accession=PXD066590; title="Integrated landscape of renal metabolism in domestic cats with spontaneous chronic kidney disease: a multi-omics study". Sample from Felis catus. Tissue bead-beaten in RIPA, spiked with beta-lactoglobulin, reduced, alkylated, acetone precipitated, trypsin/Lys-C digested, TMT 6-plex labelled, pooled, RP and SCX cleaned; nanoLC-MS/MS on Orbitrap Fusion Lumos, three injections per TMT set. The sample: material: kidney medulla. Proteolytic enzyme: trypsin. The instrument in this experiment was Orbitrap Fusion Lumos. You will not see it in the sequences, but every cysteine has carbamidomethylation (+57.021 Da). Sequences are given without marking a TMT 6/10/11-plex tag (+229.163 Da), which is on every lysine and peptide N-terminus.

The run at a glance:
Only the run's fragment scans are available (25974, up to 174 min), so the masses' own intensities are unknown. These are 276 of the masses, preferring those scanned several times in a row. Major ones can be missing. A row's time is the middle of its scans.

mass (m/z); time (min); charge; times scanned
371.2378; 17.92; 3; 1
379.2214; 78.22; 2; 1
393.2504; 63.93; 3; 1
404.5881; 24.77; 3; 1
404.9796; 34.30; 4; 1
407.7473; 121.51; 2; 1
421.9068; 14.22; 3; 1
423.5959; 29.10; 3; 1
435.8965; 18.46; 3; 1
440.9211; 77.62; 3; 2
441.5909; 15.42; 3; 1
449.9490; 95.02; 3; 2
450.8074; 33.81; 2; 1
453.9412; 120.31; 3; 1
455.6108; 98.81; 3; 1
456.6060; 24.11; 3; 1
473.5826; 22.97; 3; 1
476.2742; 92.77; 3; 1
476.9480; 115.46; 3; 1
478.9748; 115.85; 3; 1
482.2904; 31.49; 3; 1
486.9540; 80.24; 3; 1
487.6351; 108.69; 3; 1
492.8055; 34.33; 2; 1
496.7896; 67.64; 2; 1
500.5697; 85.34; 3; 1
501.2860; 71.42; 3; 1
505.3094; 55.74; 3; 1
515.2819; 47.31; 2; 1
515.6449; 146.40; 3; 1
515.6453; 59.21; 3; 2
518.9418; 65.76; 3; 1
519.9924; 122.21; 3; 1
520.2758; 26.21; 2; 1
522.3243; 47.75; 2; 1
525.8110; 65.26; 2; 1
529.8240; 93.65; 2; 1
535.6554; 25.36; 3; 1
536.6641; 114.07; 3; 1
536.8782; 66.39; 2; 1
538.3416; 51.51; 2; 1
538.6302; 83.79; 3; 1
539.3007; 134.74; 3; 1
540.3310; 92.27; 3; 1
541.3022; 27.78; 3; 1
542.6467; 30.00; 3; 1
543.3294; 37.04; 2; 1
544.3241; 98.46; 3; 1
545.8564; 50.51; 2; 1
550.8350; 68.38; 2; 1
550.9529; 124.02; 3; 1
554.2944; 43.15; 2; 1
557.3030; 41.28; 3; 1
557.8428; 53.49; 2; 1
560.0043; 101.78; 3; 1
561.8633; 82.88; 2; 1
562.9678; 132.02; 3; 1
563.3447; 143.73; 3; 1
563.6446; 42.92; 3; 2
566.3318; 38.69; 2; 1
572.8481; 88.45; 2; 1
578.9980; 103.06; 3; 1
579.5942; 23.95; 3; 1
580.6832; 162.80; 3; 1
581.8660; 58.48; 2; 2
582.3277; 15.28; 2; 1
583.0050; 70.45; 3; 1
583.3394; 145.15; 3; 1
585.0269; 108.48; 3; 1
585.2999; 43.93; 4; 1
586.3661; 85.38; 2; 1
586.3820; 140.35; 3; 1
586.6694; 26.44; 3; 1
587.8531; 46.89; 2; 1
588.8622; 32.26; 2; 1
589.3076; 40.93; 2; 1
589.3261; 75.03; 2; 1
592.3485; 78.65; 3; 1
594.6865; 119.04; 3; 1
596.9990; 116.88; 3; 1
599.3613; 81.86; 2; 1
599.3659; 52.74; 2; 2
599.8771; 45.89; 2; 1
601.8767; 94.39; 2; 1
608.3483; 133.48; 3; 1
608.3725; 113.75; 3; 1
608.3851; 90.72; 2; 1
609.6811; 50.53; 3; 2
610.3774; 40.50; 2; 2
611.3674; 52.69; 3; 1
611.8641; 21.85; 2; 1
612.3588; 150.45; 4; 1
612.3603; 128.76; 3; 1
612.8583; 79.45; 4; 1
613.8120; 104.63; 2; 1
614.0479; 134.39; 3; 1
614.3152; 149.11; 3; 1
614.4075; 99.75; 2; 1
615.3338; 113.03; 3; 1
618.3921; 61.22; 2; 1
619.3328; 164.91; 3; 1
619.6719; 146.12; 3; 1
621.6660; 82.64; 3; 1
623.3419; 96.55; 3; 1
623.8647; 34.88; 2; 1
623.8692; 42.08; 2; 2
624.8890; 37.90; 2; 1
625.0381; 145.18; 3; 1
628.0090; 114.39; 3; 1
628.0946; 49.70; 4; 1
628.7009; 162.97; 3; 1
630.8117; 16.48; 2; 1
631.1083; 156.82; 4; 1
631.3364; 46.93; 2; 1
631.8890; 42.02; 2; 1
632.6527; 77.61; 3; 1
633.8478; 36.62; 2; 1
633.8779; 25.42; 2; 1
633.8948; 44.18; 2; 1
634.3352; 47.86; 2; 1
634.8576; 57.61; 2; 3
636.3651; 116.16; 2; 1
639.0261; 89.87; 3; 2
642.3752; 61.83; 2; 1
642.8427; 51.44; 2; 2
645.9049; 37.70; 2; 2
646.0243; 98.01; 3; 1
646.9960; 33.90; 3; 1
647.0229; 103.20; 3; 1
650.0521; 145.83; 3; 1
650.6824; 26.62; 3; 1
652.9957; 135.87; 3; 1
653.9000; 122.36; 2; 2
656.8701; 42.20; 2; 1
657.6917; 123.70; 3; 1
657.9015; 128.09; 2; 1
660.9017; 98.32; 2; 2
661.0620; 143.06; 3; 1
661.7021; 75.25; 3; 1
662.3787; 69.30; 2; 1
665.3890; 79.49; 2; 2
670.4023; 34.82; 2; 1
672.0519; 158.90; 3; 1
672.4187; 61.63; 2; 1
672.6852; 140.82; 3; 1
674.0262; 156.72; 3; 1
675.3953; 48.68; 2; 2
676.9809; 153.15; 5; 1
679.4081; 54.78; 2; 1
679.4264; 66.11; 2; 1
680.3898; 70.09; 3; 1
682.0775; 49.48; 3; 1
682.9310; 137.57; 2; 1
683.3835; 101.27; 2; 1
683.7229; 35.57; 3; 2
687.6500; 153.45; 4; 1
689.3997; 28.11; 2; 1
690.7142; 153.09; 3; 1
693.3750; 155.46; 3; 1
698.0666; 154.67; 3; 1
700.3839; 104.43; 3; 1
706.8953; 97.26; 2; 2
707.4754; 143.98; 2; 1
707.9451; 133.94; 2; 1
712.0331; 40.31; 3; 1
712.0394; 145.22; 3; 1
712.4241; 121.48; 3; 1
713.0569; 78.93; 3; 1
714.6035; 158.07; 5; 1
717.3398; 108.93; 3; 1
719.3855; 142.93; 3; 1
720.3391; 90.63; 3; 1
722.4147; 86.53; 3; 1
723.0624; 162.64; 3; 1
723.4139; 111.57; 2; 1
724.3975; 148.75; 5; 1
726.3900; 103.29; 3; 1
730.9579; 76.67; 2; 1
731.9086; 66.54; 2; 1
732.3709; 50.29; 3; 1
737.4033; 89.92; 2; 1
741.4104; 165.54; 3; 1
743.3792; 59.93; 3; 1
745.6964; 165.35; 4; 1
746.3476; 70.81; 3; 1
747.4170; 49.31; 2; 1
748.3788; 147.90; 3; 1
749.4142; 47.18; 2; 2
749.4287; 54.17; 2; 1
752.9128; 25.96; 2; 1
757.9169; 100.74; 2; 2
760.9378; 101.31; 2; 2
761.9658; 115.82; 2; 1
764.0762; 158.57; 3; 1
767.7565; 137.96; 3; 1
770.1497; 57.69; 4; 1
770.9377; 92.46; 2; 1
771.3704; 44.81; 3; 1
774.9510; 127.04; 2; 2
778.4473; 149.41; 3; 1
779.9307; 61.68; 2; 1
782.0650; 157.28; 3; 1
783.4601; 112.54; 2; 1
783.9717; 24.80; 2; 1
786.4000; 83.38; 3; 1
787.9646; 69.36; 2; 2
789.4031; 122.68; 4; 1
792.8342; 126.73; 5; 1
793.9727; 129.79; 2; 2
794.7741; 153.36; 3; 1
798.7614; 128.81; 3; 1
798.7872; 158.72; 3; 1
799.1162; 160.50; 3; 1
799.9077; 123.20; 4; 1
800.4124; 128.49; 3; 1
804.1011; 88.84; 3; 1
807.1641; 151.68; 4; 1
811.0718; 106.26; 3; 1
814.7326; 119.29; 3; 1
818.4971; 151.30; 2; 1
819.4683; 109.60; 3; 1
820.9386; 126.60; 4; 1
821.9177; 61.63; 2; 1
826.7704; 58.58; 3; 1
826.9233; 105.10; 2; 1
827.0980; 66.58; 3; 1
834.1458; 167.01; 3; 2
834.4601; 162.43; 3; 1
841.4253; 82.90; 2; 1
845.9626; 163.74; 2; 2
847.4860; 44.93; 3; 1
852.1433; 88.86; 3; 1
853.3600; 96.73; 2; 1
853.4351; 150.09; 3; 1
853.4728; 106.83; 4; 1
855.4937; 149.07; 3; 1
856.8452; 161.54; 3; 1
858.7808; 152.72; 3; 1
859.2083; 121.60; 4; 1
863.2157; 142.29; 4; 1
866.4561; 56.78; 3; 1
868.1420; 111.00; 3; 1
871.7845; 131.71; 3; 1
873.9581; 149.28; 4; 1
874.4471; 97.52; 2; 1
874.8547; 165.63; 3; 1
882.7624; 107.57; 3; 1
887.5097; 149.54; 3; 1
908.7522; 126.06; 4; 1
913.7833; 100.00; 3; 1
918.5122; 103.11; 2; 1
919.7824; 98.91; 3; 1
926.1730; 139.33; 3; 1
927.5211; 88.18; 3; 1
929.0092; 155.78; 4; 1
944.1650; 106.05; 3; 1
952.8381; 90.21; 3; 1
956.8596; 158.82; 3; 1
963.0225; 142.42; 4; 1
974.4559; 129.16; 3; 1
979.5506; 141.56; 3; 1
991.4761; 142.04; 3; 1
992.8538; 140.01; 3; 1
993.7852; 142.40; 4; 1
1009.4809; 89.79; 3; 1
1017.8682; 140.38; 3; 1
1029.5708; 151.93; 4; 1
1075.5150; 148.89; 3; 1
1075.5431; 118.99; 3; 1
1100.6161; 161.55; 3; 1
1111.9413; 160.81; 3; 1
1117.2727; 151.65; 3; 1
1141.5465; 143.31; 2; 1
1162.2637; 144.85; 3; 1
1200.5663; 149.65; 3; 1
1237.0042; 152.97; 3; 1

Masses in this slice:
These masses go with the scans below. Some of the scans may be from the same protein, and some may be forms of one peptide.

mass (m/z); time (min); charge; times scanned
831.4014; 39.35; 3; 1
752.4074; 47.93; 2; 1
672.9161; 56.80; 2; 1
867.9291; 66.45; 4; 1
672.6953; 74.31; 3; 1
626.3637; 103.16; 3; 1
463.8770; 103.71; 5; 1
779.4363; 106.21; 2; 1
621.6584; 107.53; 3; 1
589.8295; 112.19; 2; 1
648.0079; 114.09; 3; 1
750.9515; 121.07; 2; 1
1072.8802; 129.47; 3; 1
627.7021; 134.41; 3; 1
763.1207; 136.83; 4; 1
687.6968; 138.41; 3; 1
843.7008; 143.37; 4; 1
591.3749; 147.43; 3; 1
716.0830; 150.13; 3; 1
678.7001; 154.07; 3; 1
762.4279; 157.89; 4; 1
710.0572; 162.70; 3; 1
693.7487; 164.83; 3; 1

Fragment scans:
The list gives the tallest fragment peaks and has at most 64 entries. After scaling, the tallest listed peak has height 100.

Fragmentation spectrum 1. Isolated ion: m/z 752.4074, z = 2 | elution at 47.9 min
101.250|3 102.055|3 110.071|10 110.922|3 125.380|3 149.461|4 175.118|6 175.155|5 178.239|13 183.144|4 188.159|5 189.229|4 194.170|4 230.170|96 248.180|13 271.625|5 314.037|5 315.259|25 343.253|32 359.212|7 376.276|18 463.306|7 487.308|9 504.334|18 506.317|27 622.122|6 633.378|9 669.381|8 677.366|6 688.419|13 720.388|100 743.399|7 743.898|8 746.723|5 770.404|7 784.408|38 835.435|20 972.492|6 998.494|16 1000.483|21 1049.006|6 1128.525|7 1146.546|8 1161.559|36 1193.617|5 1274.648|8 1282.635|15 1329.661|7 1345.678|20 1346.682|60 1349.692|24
Peptide candidates:
1. LYYDSEQK - confident, 99%
From: Carbonic anhydrase (CA4, A0ABI7XS31)
Annotated peaks:
  102.06 E immonium
  230.17 intact tag
  315.26 a1
  343.25 b1
  376.28 y1
  487.31 y2-NH3
  504.33 y2
  506.32 b2
  633.38 y3
  669.38 b3
  743.40 precursor-H2O++
  743.90 precursor-NH3++
  784.41 b4
  835.44 y5
  972.49 a6
  998.49 y6
  1000.48 b6
  1161.56 y7

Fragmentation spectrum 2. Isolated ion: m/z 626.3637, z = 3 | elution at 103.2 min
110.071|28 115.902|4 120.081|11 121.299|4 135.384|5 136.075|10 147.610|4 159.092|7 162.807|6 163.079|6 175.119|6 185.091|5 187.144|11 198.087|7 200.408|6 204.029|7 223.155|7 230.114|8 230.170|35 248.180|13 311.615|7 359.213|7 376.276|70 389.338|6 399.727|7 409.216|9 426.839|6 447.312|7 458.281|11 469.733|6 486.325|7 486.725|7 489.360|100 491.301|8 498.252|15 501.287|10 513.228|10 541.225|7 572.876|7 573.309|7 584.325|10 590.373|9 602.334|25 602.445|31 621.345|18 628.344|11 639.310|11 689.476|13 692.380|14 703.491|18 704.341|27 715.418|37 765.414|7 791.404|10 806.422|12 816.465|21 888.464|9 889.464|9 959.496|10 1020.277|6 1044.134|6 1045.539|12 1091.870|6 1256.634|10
Peptide candidates:
1. GGSGDTLAATQSLLK - fairly confident, 95%
From: Spectrin alpha, erythrocytic 1 (SPTA1, A0ABI7X200)
Annotated peaks:
  230.17 intact tag
  376.28 y1
  489.36 y2
  602.45 y3
  689.48 y4
  704.34 b6
  888.46 b8
  889.46 b8 M+1
  959.50 b9
Probably co-isolated: GDVTITNDGATILK, 3+, precursor 626.03. Ions: b3 501.29, b4 602.33, y4 703.49, b5 715.42, b6 816.47, b8 1045.54

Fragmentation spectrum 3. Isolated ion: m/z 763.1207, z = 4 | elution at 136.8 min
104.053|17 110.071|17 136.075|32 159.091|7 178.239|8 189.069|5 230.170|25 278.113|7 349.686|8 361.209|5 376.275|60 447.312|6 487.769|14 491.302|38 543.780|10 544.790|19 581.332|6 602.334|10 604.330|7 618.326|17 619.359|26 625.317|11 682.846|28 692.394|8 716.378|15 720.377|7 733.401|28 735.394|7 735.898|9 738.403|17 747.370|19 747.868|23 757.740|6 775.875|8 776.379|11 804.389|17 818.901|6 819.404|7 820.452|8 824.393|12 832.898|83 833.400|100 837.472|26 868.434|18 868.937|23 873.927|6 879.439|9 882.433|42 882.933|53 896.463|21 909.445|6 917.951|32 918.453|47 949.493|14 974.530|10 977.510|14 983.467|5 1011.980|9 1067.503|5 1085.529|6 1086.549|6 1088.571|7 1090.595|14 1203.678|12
Peptide candidates:
1. MTYLVHNFEEGGGVAMGMYNQDK - confident, 99%
From: Isocitrate dehydrogenase [NADP] (IDH1, A0ABI7YFB6)
Annotated peaks:
  104.05 M immonium
  110.07 H immonium
  136.08 Y immonium
  189.07 internal MG
  230.17 intact tag
  278.11 internal YN
  361.21 b1
  376.28 y1
  487.77 b6++
  491.30 y2
  544.79 b7++
  602.33 y3-NH3
  618.33 b8++
  619.36 y3
  625.32 b3
  682.85 b9++
  716.38 y4-NH3
  733.40 y4
  738.40 b4
  747.37 b10++
  747.87 b10++ M+1
  775.88 b11++
  776.38 b11++ M+1
  804.39 b12++
  832.90 b13++
  833.40 b13++ M+1
  837.47 b5
  873.93 b14-NH3++
  879.44 y5-NH3
  882.43 b14++
  882.93 b14++ M+1
  896.46 y5
  909.45 b15-NH3++
  917.95 b15++
  918.45 b15++ M+1
  974.53 b6
  983.47 b16++
  1011.98 b17++
  1067.50 y7-NH3
  1088.57 b7

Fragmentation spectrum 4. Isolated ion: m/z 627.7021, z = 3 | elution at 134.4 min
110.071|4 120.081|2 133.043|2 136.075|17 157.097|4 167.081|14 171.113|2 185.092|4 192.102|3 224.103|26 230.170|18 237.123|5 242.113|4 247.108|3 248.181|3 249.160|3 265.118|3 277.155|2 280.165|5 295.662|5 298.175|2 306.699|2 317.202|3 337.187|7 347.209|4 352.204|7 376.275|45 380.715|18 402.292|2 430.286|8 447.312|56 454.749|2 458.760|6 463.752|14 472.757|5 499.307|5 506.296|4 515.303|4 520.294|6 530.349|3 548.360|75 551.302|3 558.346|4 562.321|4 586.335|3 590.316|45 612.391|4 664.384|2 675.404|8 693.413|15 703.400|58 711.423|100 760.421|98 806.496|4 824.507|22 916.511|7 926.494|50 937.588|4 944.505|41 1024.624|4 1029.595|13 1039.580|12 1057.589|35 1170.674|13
Peptide candidates:
1. SLCLGPSLIYTAK - confident, 99%
From: Succinate dehydrogenase cytochrome b560 subunit, mitochondrial (SDHC, A0ABI7XSM6)
Annotated peaks:
  133.04 C(cam) immonium
  136.08 Y immonium
  157.10 internal PS-CO
  167.08 internal PS-H2O
  171.11 internal LG
  185.09 internal PS
  224.10 internal GPS-H2O
  230.17 intact tag
  237.12 internal YT-CO
  242.11 internal GPS
  247.11 internal YT-H2O
  249.16 internal IY-CO
  265.12 internal YT
  277.16 internal IY
  280.17 internal PSL-H2O
  298.18 internal PSL
  317.20 b1
  347.21 y4-H2O++
  376.28 y1
  402.29 a2
  430.29 b2
  447.31 y2
  530.35 y3-H2O
  548.36 y3
  562.32 a3
  590.32 b3
  675.40 a4
  693.41 y4-H2O
  703.40 b4
  711.42 y4
  760.42 b5
  806.50 y5-H2O
  824.51 y5
  916.51 a7
  926.49 b7-H2O
  937.59 y6
  944.51 b7
  1024.62 y7
  1029.60 a8
  1039.58 b8-H2O
  1057.59 b8
  1170.67 b9

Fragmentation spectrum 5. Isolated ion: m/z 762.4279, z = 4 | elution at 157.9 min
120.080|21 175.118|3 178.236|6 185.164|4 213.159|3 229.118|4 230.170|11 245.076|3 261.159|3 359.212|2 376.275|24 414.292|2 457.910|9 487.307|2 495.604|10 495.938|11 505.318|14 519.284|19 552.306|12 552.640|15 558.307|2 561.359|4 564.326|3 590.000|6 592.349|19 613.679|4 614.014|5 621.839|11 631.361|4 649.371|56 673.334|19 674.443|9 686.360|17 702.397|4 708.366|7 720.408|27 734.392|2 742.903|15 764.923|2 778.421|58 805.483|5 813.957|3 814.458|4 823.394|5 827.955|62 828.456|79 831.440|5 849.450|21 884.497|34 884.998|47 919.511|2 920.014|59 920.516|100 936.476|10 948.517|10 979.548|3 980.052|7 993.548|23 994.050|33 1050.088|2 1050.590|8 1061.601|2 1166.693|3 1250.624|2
Peptide candidates:
1. EAQDPKDEIAVLAFLVEAGSEK - confident, 99%
From: Carbonic anhydrase (CA4, A0ABI7XS31)
Annotated peaks:
  120.08 F immonium
  185.16 internal VL-CO
  213.16 internal VL
  229.12 internal VE
  230.17 intact tag
  245.08 internal DE
  261.16 internal FL
  359.21 b1
  376.28 y1
  487.31 y2-H2O
  505.32 y2
  558.31 b3
  564.33 b6++
  592.35 y3
  621.84 b7++
  631.36 y4-H2O
  649.37 y4
  673.33 b4
  686.36 b8++
  702.40 y5-H2O
  720.41 y5
  734.39 b9-NH3++
  742.90 b9++
  778.42 b10++
  827.96 b11++
  828.46 b11++ M+1
  831.44 y6-H2O
  849.45 y6
  884.50 b12++
  885.00 b12++ M+1
  920.01 b13++
  920.52 b13++ M+1
  948.52 y7
  993.55 b14++
  994.05 b14++ M+1
  1050.09 b15++
  1061.60 y8

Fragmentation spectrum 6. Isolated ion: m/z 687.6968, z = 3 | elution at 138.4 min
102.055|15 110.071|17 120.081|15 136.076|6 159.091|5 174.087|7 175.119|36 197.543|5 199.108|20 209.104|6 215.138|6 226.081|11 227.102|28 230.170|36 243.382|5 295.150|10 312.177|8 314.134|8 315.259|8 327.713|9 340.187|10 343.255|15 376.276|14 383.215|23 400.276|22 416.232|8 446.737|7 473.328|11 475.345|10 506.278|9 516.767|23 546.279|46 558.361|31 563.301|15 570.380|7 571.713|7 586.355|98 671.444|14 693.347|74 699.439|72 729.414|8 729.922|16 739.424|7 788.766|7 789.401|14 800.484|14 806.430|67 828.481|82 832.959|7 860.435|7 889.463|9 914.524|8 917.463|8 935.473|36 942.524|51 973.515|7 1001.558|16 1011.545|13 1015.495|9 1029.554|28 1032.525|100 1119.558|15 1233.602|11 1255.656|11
Peptide candidates:
1. LGWLENSPELFYAHR - confident, 99%
From: Acyl-coenzyme A oxidase (ACOX2, A0ABI7YSE2)
Annotated peaks:
  102.06 E immonium
  110.07 H immonium
  120.08 F immonium
  136.08 Y immonium
  159.09 W immonium
  175.12 y1
  199.11 internal PE-CO
  209.10 internal AH
  227.10 internal PE
  230.17 intact tag
  295.15 y2-NH3
  312.18 y2
  314.13 internal SPE
  315.26 a1
  340.19 internal PEL
  343.26 b1
  383.22 y3
  400.28 b2
  516.77 y8++
  546.28 y4
  558.36 a3
  586.36 b3
  671.44 a4
  693.35 y5
  699.44 b4
  789.40 y6-NH3
  800.48 a5
  806.43 y6
  828.48 b5
  914.52 a6
  917.46 y7-H2O
  935.47 y7
  942.52 b6
  1001.56 a7
  1011.55 b7-H2O
  1015.50 y8-NH3
  1029.55 b7
  1032.53 y8
  1119.56 y9
  1233.60 y10
  1255.66 b9

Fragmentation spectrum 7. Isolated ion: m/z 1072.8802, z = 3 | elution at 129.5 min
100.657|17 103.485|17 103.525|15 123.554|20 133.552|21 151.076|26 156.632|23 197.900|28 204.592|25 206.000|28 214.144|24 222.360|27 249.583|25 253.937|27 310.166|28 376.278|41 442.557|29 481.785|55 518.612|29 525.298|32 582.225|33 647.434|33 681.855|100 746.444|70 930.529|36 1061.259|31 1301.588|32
Peptide candidates:
1. AHSPILNMEGTMIGTVTSGCPSPCLK - tentative, 60%
From: Aminomethyltransferase (AMT, A0ABI7ZV58), if the peptide is right
Annotated peaks:
  376.28 y1
  481.79 b7++
  525.30 b3
  681.86 b11-H2O++
  746.44 y4
  930.53 y6

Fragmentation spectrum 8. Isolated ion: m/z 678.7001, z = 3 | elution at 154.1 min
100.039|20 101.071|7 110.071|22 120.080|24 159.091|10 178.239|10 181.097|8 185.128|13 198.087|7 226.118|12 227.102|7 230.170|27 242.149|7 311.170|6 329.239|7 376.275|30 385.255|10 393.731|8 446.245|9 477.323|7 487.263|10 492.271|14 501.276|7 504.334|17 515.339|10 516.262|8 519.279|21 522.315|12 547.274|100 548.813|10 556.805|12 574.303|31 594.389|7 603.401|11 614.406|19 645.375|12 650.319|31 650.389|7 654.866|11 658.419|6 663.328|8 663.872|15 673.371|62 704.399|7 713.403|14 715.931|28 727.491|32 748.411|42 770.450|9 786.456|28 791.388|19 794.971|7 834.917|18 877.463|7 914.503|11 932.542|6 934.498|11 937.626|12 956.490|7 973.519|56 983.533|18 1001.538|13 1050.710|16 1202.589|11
Peptide candidates:
1. NDGFQPLVEALSYVPR - tentative, 60%
From: Carbonic anhydrase (CA4, A0ABI7XS31), if the peptide is right
Annotated peaks:
  101.07 Q immonium
  120.08 F immonium
  230.17 intact tag
  311.17 y5++
  516.26 b3
  663.33 b4
  791.39 b5
  934.50 y8

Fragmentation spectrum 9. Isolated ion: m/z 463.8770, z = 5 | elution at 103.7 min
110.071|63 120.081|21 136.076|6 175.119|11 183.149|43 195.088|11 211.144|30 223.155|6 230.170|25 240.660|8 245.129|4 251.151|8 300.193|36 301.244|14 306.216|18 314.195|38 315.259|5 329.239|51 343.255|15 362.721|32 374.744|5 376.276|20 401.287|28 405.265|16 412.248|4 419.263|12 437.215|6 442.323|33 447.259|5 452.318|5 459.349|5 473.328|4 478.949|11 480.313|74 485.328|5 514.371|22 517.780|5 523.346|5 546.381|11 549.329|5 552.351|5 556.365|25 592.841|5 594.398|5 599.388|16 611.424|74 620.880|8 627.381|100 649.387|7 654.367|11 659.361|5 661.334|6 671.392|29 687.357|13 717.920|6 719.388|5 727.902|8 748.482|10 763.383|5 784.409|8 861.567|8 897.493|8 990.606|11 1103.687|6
Peptide candidates:
1. VINDPIHGHIELHPLLIR - confident, 99%
From: Deoxynucleoside triphosphate triphosphohydrolase SAMHD1 (SAMHD1, M3WHZ0)
Annotated peaks:
  110.07 H immonium
  175.12 y1
  183.15 internal PI-CO
  195.09 internal HG
  211.14 internal PI
  223.16 internal IH-CO
  230.17 intact tag
  251.15 internal IH
  301.24 a1
  306.22 y5++
  329.24 b1
  374.74 y6++
  401.29 y3
  437.22 internal GHIE
  442.32 b2
  478.95 y12+++
  514.37 y4
  552.35 y9++
  556.37 b3
  594.40 y5-NH3
  611.42 y5
  620.88 y10++
  649.39 y11++
  654.37 b4-NH3
  671.39 b4
  717.92 y12++
  719.39 b11-NH3++
  727.90 b11++
  748.48 y6
  861.57 y7
  990.61 y8
  1103.69 y9

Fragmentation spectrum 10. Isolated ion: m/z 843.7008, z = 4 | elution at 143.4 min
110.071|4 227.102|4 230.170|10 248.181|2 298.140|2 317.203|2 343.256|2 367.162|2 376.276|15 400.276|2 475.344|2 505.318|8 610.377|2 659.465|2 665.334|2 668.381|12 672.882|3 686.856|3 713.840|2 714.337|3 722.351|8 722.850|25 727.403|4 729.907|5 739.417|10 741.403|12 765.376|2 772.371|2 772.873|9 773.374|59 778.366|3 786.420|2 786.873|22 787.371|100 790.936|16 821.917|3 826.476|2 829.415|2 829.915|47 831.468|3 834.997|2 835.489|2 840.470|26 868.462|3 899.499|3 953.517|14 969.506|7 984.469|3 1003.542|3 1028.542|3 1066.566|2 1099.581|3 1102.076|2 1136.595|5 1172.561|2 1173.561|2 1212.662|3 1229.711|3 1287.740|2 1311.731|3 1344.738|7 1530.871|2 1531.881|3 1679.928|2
Peptide candidates:
1. AALAGGTTMIIDHVVPEPEASLTEAYEK - confident, 99%
From: Amidohydrolase-related domain-containing protein (DPYSL3, A0ABI7Z0G8)
Annotated peaks:
  110.07 H immonium
  230.17 intact tag
  298.14 internal PEA
  376.28 y1
  505.32 y2
  668.38 y3
  739.42 y4
  741.40 b13++
  790.94 b14++
  831.47 b15-H2O++
  840.47 b15++
  868.46 y5
  953.52 b17++
  969.51 y6
  1003.54 b9
  1066.57 b19++
  1102.08 b20++
  1136.60 b21-H2O++
  1229.71 b11
  1344.74 b12
  1679.93 b15

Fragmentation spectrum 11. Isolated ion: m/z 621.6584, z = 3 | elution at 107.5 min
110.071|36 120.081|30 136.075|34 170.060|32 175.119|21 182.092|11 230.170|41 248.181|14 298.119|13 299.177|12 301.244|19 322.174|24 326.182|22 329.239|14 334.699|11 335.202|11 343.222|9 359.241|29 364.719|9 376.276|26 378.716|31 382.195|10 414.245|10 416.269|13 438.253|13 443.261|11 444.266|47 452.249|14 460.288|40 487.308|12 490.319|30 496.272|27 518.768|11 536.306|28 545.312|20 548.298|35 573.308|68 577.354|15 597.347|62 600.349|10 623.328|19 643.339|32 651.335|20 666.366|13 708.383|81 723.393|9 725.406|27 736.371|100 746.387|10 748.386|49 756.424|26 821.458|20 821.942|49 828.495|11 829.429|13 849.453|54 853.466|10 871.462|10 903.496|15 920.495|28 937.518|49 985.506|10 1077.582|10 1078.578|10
Peptide candidates: not identified
Some peaks fit a peptide that may have been co-isolated: EHFLFLTPDCK, 3+, precursor 622.34. Ions: y1 376.28, b2 496.27, y2 536.31, b3 643.34, y3 651.34, y4 748.39, b4 756.42, b5 903.50

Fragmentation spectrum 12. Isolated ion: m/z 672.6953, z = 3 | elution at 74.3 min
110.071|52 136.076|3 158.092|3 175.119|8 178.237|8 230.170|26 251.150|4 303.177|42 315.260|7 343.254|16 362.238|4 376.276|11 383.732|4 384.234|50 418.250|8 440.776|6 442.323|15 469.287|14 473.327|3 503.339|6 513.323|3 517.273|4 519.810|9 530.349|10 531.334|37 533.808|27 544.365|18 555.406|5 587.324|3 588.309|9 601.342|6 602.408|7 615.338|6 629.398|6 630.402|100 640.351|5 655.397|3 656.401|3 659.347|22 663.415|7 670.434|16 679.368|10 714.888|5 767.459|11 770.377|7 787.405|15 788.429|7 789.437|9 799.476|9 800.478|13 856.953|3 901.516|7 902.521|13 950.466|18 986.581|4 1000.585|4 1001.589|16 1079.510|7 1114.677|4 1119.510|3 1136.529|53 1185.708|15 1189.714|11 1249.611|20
Peptide candidates:
1. STLVHLGEYQAAVDGAR - confident, 99%
From: Clathrin heavy chain (CLTC, A0ABI7Z5T9)
Annotated peaks:
  110.07 H immonium
  136.08 Y immonium
  158.09 y1-NH3
  175.12 y1
  230.17 intact tag
  251.15 internal HL
  303.18 y3
  384.23 b5++
  418.25 b2
  440.78 b6++
  469.29 b7++
  503.34 a3
  513.32 b3-H2O
  517.27 y5
  531.33 b3
  533.81 b8++
  588.31 y6
  602.41 a4
  615.34 b9++
  630.40 b4
  659.35 y7
  679.37 b10++
  714.89 b11++
  767.46 b5
  770.38 y8-NH3
  787.41 y8
  950.47 y9
  1079.51 y10
  1119.51 y11-NH3
  1136.53 y11
  1249.61 y12

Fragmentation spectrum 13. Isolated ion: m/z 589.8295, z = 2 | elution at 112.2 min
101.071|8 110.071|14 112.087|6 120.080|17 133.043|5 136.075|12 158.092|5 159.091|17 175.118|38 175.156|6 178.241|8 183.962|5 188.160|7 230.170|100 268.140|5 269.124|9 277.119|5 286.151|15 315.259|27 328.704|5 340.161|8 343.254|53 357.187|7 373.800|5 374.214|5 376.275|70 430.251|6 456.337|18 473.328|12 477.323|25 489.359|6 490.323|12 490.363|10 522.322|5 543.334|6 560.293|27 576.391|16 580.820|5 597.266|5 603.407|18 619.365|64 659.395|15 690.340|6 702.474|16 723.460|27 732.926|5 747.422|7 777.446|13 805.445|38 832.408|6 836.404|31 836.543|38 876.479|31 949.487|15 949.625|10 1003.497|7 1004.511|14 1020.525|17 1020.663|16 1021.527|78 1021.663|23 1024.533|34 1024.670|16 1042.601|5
Peptide candidates:
1. LFEWAQR - confident, 99%
From: Acyl-coenzyme A oxidase (ACOX2, A0ABI7YSE2)
Annotated peaks:
  101.07 Q immonium
  112.09 R-NH3 immonium
  120.08 F immonium
  158.09 y1-NH3
  159.09 W immonium
  175.12 y1
  230.17 intact tag
  286.15 y2-NH3
  315.26 a1
  343.25 b1
  357.19 y3-NH3
  374.21 y3
  490.32 b2
  560.29 y4
  580.82 precursor-H2O++
  619.37 b3
  777.45 a4
  805.45 b4
  836.40 y6
  876.48 b5

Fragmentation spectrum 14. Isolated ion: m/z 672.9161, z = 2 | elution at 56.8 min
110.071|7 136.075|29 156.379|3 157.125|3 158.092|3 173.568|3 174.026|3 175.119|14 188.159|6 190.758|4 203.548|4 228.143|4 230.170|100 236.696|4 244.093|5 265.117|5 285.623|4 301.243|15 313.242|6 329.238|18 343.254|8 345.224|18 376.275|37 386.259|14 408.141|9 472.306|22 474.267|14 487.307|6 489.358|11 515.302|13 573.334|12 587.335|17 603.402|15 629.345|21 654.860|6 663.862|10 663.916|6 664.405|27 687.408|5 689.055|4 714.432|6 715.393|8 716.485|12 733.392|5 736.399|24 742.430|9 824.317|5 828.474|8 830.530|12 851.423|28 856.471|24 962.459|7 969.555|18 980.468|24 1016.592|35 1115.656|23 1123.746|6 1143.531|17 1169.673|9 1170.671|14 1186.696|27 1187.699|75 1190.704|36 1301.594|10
Peptide candidates:
1. VGENLNIK - confident, 99%
From: Isocitrate dehydrogenase [NADP] (IDH1, A0ABI7YFB6)
Annotated peaks:
  230.17 intact tag
  301.24 a1
  329.24 b1
  376.28 y1
  386.26 b2
  487.31 a3
  489.36 y2
  515.30 b3
  603.40 y3
  629.35 b4
  663.92 precursor-H2O++
  664.41 precursor-NH3++
  714.43 a5
  716.49 y4
  742.43 b5
  828.47 a6
  830.53 y5
  856.47 b6
  969.56 b7
  1016.59 y7

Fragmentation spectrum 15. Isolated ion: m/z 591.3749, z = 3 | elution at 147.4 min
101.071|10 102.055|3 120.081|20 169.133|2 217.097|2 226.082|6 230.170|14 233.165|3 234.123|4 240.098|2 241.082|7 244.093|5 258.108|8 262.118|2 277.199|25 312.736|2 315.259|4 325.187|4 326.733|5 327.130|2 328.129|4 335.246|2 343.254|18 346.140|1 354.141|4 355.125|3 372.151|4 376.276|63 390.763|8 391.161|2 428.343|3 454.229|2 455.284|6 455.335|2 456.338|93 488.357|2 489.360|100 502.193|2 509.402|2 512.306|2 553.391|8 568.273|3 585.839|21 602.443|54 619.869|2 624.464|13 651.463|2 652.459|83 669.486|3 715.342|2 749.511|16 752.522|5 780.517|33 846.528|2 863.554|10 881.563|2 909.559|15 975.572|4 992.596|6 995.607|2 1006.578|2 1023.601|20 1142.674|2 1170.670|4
Peptide candidates:
1. LLPVQENFLLK - confident, 99%
From: Calbindin (CALB1, A0ABI7YN78)
Annotated peaks:
  101.07 Q immonium
  102.06 E immonium
  120.08 F immonium
  226.08 internal EN-H2O
  230.17 intact tag
  234.12 internal NF-CO
  240.10 internal QE-H2O
  244.09 internal EN
  258.11 internal QE
  262.12 internal NF
  315.26 a1
  325.19 internal PVQ
  343.25 b1
  354.14 internal QEN-H2O
  372.15 internal QEN
  376.28 y1
  391.16 internal ENF
  428.34 a2
  454.23 internal PVQE
  456.34 b2
  489.36 y2
  553.39 b3
  568.27 internal PVQEN
  602.44 y3
  624.46 a4
  652.46 b4
  715.34 internal PVQENF
  749.51 y4
  752.52 a5
  780.52 b5
  846.53 y5-NH3
  863.55 y5
  881.56 a6
  909.56 b6
  975.57 y6-NH3
  992.60 y6
  995.61 a7
  1006.58 b7-NH3
  1023.60 b7
  1142.67 a8
  1170.67 b8

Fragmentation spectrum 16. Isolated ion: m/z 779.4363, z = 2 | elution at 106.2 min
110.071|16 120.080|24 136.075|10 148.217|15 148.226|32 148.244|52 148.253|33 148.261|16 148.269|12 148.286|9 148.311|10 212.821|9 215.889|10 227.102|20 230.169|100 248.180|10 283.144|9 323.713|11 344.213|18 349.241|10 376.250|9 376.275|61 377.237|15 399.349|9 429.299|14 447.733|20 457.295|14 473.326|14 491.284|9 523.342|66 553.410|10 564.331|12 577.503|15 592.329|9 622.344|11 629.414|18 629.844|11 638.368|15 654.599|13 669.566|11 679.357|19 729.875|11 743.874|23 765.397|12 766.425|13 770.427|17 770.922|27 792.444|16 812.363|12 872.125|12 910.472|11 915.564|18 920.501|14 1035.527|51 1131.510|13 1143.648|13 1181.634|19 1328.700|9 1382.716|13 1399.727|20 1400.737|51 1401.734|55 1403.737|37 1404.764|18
Peptide candidates:
1. FNTSIQDFK - confident, 99%
From: Spectrin alpha, erythrocytic 1 (SPTA1, A0ABI7X200)
Annotated peaks:
  120.08 F immonium
  230.17 intact tag
  349.24 a1
  376.28 y1
  377.24 b1
  491.28 b2
  523.34 y2
  564.33 a3
  592.33 b3
  638.37 y3
  679.36 b4
  766.43 y4
  770.43 precursor-H2O++
  770.92 precursor-NH3++
  792.44 b5
  920.50 b6
  1035.53 b7
  1181.63 y8

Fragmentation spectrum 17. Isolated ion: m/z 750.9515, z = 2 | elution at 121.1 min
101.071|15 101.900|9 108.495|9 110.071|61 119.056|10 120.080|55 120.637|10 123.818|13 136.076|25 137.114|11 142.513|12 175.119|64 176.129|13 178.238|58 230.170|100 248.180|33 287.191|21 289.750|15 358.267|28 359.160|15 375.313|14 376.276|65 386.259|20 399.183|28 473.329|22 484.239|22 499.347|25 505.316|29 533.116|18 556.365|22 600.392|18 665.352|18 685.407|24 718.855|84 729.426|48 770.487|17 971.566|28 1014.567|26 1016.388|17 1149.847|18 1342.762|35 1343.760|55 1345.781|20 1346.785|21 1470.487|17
Peptide candidates:
1. GVLTLGNSLIER - confident, 99%
From: Spectrin alpha, erythrocytic 1 (SPTA1, A0ABI7X200)
Annotated peaks:
  175.12 y1
  230.17 intact tag
  287.19 b1
  358.27 a2
  386.26 b2
  499.35 b3
  600.39 b4
  770.49 b6
  971.57 b8

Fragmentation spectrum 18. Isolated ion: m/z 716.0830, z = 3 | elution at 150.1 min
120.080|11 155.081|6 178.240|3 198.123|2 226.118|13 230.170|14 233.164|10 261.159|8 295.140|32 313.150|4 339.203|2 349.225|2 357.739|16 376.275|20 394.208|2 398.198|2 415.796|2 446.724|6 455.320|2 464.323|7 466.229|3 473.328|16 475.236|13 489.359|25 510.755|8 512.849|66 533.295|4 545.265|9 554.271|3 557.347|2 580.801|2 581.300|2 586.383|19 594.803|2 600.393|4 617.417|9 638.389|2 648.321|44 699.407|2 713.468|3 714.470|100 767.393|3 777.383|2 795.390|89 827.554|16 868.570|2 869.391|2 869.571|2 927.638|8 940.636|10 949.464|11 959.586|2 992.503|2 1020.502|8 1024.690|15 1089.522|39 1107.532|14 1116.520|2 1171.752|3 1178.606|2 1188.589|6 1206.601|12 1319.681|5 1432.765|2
Peptide candidates:
1. TAMDFPGASVILPQLK - confident, 99%
From: Aminomethyltransferase (AMT, A0ABI7ZV58)
Annotated peaks:
  120.08 F immonium
  155.08 internal PG
  198.12 internal PQ-CO
  226.12 internal PQ
  230.17 intact tag
  313.15 internal PGAS
  339.20 internal LPQ
  349.23 y4-NH3++
  357.74 y4++
  376.28 y1
  489.36 y2
  533.30 b3
  600.39 y3-NH3
  617.42 y3
  648.32 b4
  714.47 y4
  767.39 a5
  777.38 b5-H2O
  795.39 b5
  827.55 y5
  940.64 y6
  949.46 b7
  992.50 a8
  1020.50 b8
  1089.52 b9-H2O
  1107.53 b9
  1178.61 a10
  1188.59 b10-H2O
  1206.60 b10
  1319.68 b11
  1432.77 b12

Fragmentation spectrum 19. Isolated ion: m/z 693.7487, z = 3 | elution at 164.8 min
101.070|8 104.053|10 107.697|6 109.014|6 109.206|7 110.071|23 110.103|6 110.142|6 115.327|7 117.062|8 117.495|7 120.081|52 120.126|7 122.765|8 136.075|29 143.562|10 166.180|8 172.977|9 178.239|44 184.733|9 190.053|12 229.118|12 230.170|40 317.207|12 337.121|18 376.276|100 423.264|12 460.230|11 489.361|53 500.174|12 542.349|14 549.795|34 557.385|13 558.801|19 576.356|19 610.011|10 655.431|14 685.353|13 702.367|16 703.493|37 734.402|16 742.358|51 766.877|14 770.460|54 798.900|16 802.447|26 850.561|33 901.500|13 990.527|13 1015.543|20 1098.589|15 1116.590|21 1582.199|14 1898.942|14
Peptide candidates:
1. QALIDMNTLFTLLK - confident, 99%
From: Iron-sulfur clusters transporter ABCB7, mitochondrial (ABCB7, A0ABI7VSJ8)
Annotated peaks:
  101.07 Q immonium
  104.05 M immonium
  120.08 F immonium
  229.12 internal ID
  230.17 intact tag
  376.28 y1
  489.36 y2
  542.35 b3
  655.43 b4
  703.49 y4
  770.46 b5
  850.56 y5
  901.50 b6
  1015.54 b7
  1098.59 b8-H2O
  1116.59 b8

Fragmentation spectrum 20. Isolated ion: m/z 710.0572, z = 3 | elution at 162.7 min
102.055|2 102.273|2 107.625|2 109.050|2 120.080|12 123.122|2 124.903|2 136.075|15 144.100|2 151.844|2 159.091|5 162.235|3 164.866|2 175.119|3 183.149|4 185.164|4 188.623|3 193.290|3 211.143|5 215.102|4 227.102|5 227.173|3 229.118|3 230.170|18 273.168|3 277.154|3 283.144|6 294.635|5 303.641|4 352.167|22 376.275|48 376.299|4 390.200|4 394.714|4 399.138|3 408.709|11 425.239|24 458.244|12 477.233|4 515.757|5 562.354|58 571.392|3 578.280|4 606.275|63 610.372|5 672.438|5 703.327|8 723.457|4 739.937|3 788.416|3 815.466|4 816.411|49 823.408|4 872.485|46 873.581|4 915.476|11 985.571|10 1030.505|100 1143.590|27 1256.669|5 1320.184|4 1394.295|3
Peptide candidates:
1. CSEPLVDLIYFWK - confident, 99%
From: LIM and cysteine rich domains 1 (LMCD1, A0ABI7VXJ9)
Annotated peaks:
  102.06 E immonium
  120.08 F immonium
  136.08 Y immonium
  159.09 W immonium
  183.15 internal PL-CO
  211.14 internal PL
  215.10 internal VD
  227.10 internal EP
  227.17 internal LI
  229.12 internal DL
  230.17 intact tag
  273.17 y2-NH3++
  277.15 internal IY
  376.28 y1
  390.20 b1
  425.24 internal PLVD
  477.23 b2
  562.35 y2
  578.28 a3
  606.28 b3
  703.33 b4
  788.42 a5
  816.41 b5
  872.49 y4
  915.48 b6
  985.57 y5
  1030.51 b7
  1143.59 b8
  1256.67 b9

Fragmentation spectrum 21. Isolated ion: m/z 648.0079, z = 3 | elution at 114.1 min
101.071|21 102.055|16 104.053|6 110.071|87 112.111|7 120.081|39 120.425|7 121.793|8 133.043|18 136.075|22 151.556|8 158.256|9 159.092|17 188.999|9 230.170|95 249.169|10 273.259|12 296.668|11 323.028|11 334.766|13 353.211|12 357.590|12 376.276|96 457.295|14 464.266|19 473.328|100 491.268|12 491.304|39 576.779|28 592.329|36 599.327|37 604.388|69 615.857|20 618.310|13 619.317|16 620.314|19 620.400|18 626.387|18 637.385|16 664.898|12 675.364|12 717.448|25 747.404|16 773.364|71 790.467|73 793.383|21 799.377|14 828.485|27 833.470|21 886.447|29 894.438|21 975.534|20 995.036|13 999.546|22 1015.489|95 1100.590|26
Peptide candidates:
1. NNAEDLEHWLDK - confident, 99%
From: Spectrin alpha, erythrocytic 1 (SPTA1, A0ABI7X200)
Annotated peaks:
  102.06 E immonium
  110.07 H immonium
  159.09 W immonium
  230.17 intact tag
  376.28 y1
  464.27 y5++
  491.30 y2
  576.78 b8++
  604.39 y3
  773.36 b5
  790.47 y4
  886.45 b6
  1015.49 b7

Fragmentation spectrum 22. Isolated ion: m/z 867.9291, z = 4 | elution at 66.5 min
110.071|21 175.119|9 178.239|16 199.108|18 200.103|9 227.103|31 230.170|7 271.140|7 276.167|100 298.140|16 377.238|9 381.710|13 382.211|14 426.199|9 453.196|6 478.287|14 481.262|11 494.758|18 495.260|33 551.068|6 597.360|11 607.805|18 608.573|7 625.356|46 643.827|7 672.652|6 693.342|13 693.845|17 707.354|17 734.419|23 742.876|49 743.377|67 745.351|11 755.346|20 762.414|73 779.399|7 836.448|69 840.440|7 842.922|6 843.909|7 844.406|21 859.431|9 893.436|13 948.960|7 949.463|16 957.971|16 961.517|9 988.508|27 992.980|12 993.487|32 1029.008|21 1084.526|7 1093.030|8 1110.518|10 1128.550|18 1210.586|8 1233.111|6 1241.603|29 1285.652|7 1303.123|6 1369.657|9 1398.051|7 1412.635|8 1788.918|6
Peptide candidates:
1. FTFHPEPEAQAAQVSDVPATSQRPEQDTR - confident, 99%
From: Coiled-coil domain-containing protein 22 (CCDC22, A0ABI7W8B4)
Annotated peaks:
  110.07 H immonium
  175.12 y1
  199.11 internal PE-CO
  200.10 internal AQ
  227.10 internal PE
  230.17 intact tag
  271.14 internal AQA
  276.17 y2
  298.14 internal PEA
  377.24 b1
  381.71 b4++
  426.20 internal PEAQ
  453.20 internal PEPE
  478.29 b2
  494.76 b6++
  597.36 a3
  607.81 b8++
  625.36 b3
  693.34 y12++
  693.85 y12++ M+1
  707.35 b10++
  734.42 a4
  742.88 b11++
  743.38 b11++ M+1
  745.35 y6
  762.41 b4
  843.91 y15++
  893.44 y16++
  948.96 y17-NH3++
  988.51 b6
  992.98 b16++
  1285.65 b9

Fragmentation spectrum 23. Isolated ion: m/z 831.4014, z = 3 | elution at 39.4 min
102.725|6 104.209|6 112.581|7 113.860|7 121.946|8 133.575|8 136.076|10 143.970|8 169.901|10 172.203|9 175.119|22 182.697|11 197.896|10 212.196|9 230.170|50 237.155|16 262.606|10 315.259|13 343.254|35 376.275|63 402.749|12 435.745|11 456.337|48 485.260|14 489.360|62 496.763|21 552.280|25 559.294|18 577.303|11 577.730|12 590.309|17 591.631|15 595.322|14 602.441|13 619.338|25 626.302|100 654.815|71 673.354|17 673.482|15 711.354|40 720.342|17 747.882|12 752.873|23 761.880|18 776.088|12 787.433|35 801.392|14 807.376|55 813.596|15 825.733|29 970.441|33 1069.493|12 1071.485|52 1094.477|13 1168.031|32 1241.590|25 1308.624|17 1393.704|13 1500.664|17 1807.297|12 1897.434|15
Peptide candidates:
1. SRYPVCGSDGITYSSGCQLR - fairly confident, 90%
From: Insulin like growth factor binding protein 7 (IGFBP7, A0ABI7VZ35)
Annotated peaks:
  136.08 Y immonium
  175.12 y1
  230.17 intact tag
  237.16 b2++
  496.76 b6++
  619.34 b3-NH3
  626.30 b9++
  654.82 b10++
  711.35 b11++
  720.34 y6
  752.87 b12-H2O++
  761.88 b12++
  807.38 y7
  825.73 precursor-NH3+++
  970.44 y8
  1071.49 y9
  1094.48 b18-NH3++
  1241.59 y11
  1308.62 b10
  1500.66 y14

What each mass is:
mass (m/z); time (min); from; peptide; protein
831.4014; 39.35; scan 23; SRYPVCGSDGITYSSGCQLR; IGFBP7
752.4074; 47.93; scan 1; LYYDSEQK; CA4
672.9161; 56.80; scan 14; VGENLNIK; IDH1
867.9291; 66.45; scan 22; FTFHPEPEAQAAQVSDVPATSQRPEQDTR; CCDC22
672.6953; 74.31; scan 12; STLVHLGEYQAAVDGAR; CLTC
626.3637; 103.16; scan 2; GGSGDTLAATQSLLK; SPTA1
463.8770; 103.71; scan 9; VINDPIHGHIELHPLLIR; SAMHD1
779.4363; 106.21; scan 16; FNTSIQDFK; SPTA1
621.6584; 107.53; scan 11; unassigned; -
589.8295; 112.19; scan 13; LFEWAQR; ACOX2
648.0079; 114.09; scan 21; NNAEDLEHWLDK; SPTA1
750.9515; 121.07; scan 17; GVLTLGNSLIER; SPTA1
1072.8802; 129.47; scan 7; AHSPILNMEGTMIGTVTSGCPSPCLK (uncertain); AMT, if the peptide is right
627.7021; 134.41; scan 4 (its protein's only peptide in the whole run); SLCLGPSLIYTAK; SDHC (rests on one peptide)
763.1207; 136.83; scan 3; MTYLVHNFEEGGGVAMGMYNQDK; IDH1
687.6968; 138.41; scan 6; LGWLENSPELFYAHR; ACOX2
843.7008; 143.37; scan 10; AALAGGTTMIIDHVVPEPEASLTEAYEK; DPYSL3
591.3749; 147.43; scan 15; LLPVQENFLLK; CALB1
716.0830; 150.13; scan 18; TAMDFPGASVILPQLK; AMT
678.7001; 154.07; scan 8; NDGFQPLVEALSYVPR (uncertain); CA4, if the peptide is right
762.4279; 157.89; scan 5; EAQDPKDEIAVLAFLVEAGSEK; CA4
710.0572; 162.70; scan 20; CSEPLVDLIYFWK; LMCD1
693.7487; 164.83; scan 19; QALIDMNTLFTLLK; ABCB7

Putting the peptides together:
- Scans 1 and 5: 2 peptides of Carbonic anhydrase (CA4, A0ABI7XS31). These scans cover residues 155-176 and 257-264 of its 313 residues. Scan 8 may belong here too.
- Scans 2, 16, 17 and 21: 4 peptides of Spectrin alpha, erythrocytic 1 (SPTA1, A0ABI7X200). These scans cover residues 685-696, 1576-1587, 1631-1639 and 1864-1878 of its 2436 residues.
- Scans 3 and 14: 2 peptides of Isocitrate dehydrogenase [NADP] (IDH1, A0ABI7YFB6). These scans cover residues 165-187 and 412-419 of its 425 residues.
- Scans 6 and 13: 2 peptides of Acyl-coenzyme A oxidase (ACOX2, A0ABI7YSE2). These scans cover residues 94-108 and 649-655 of its 681 residues.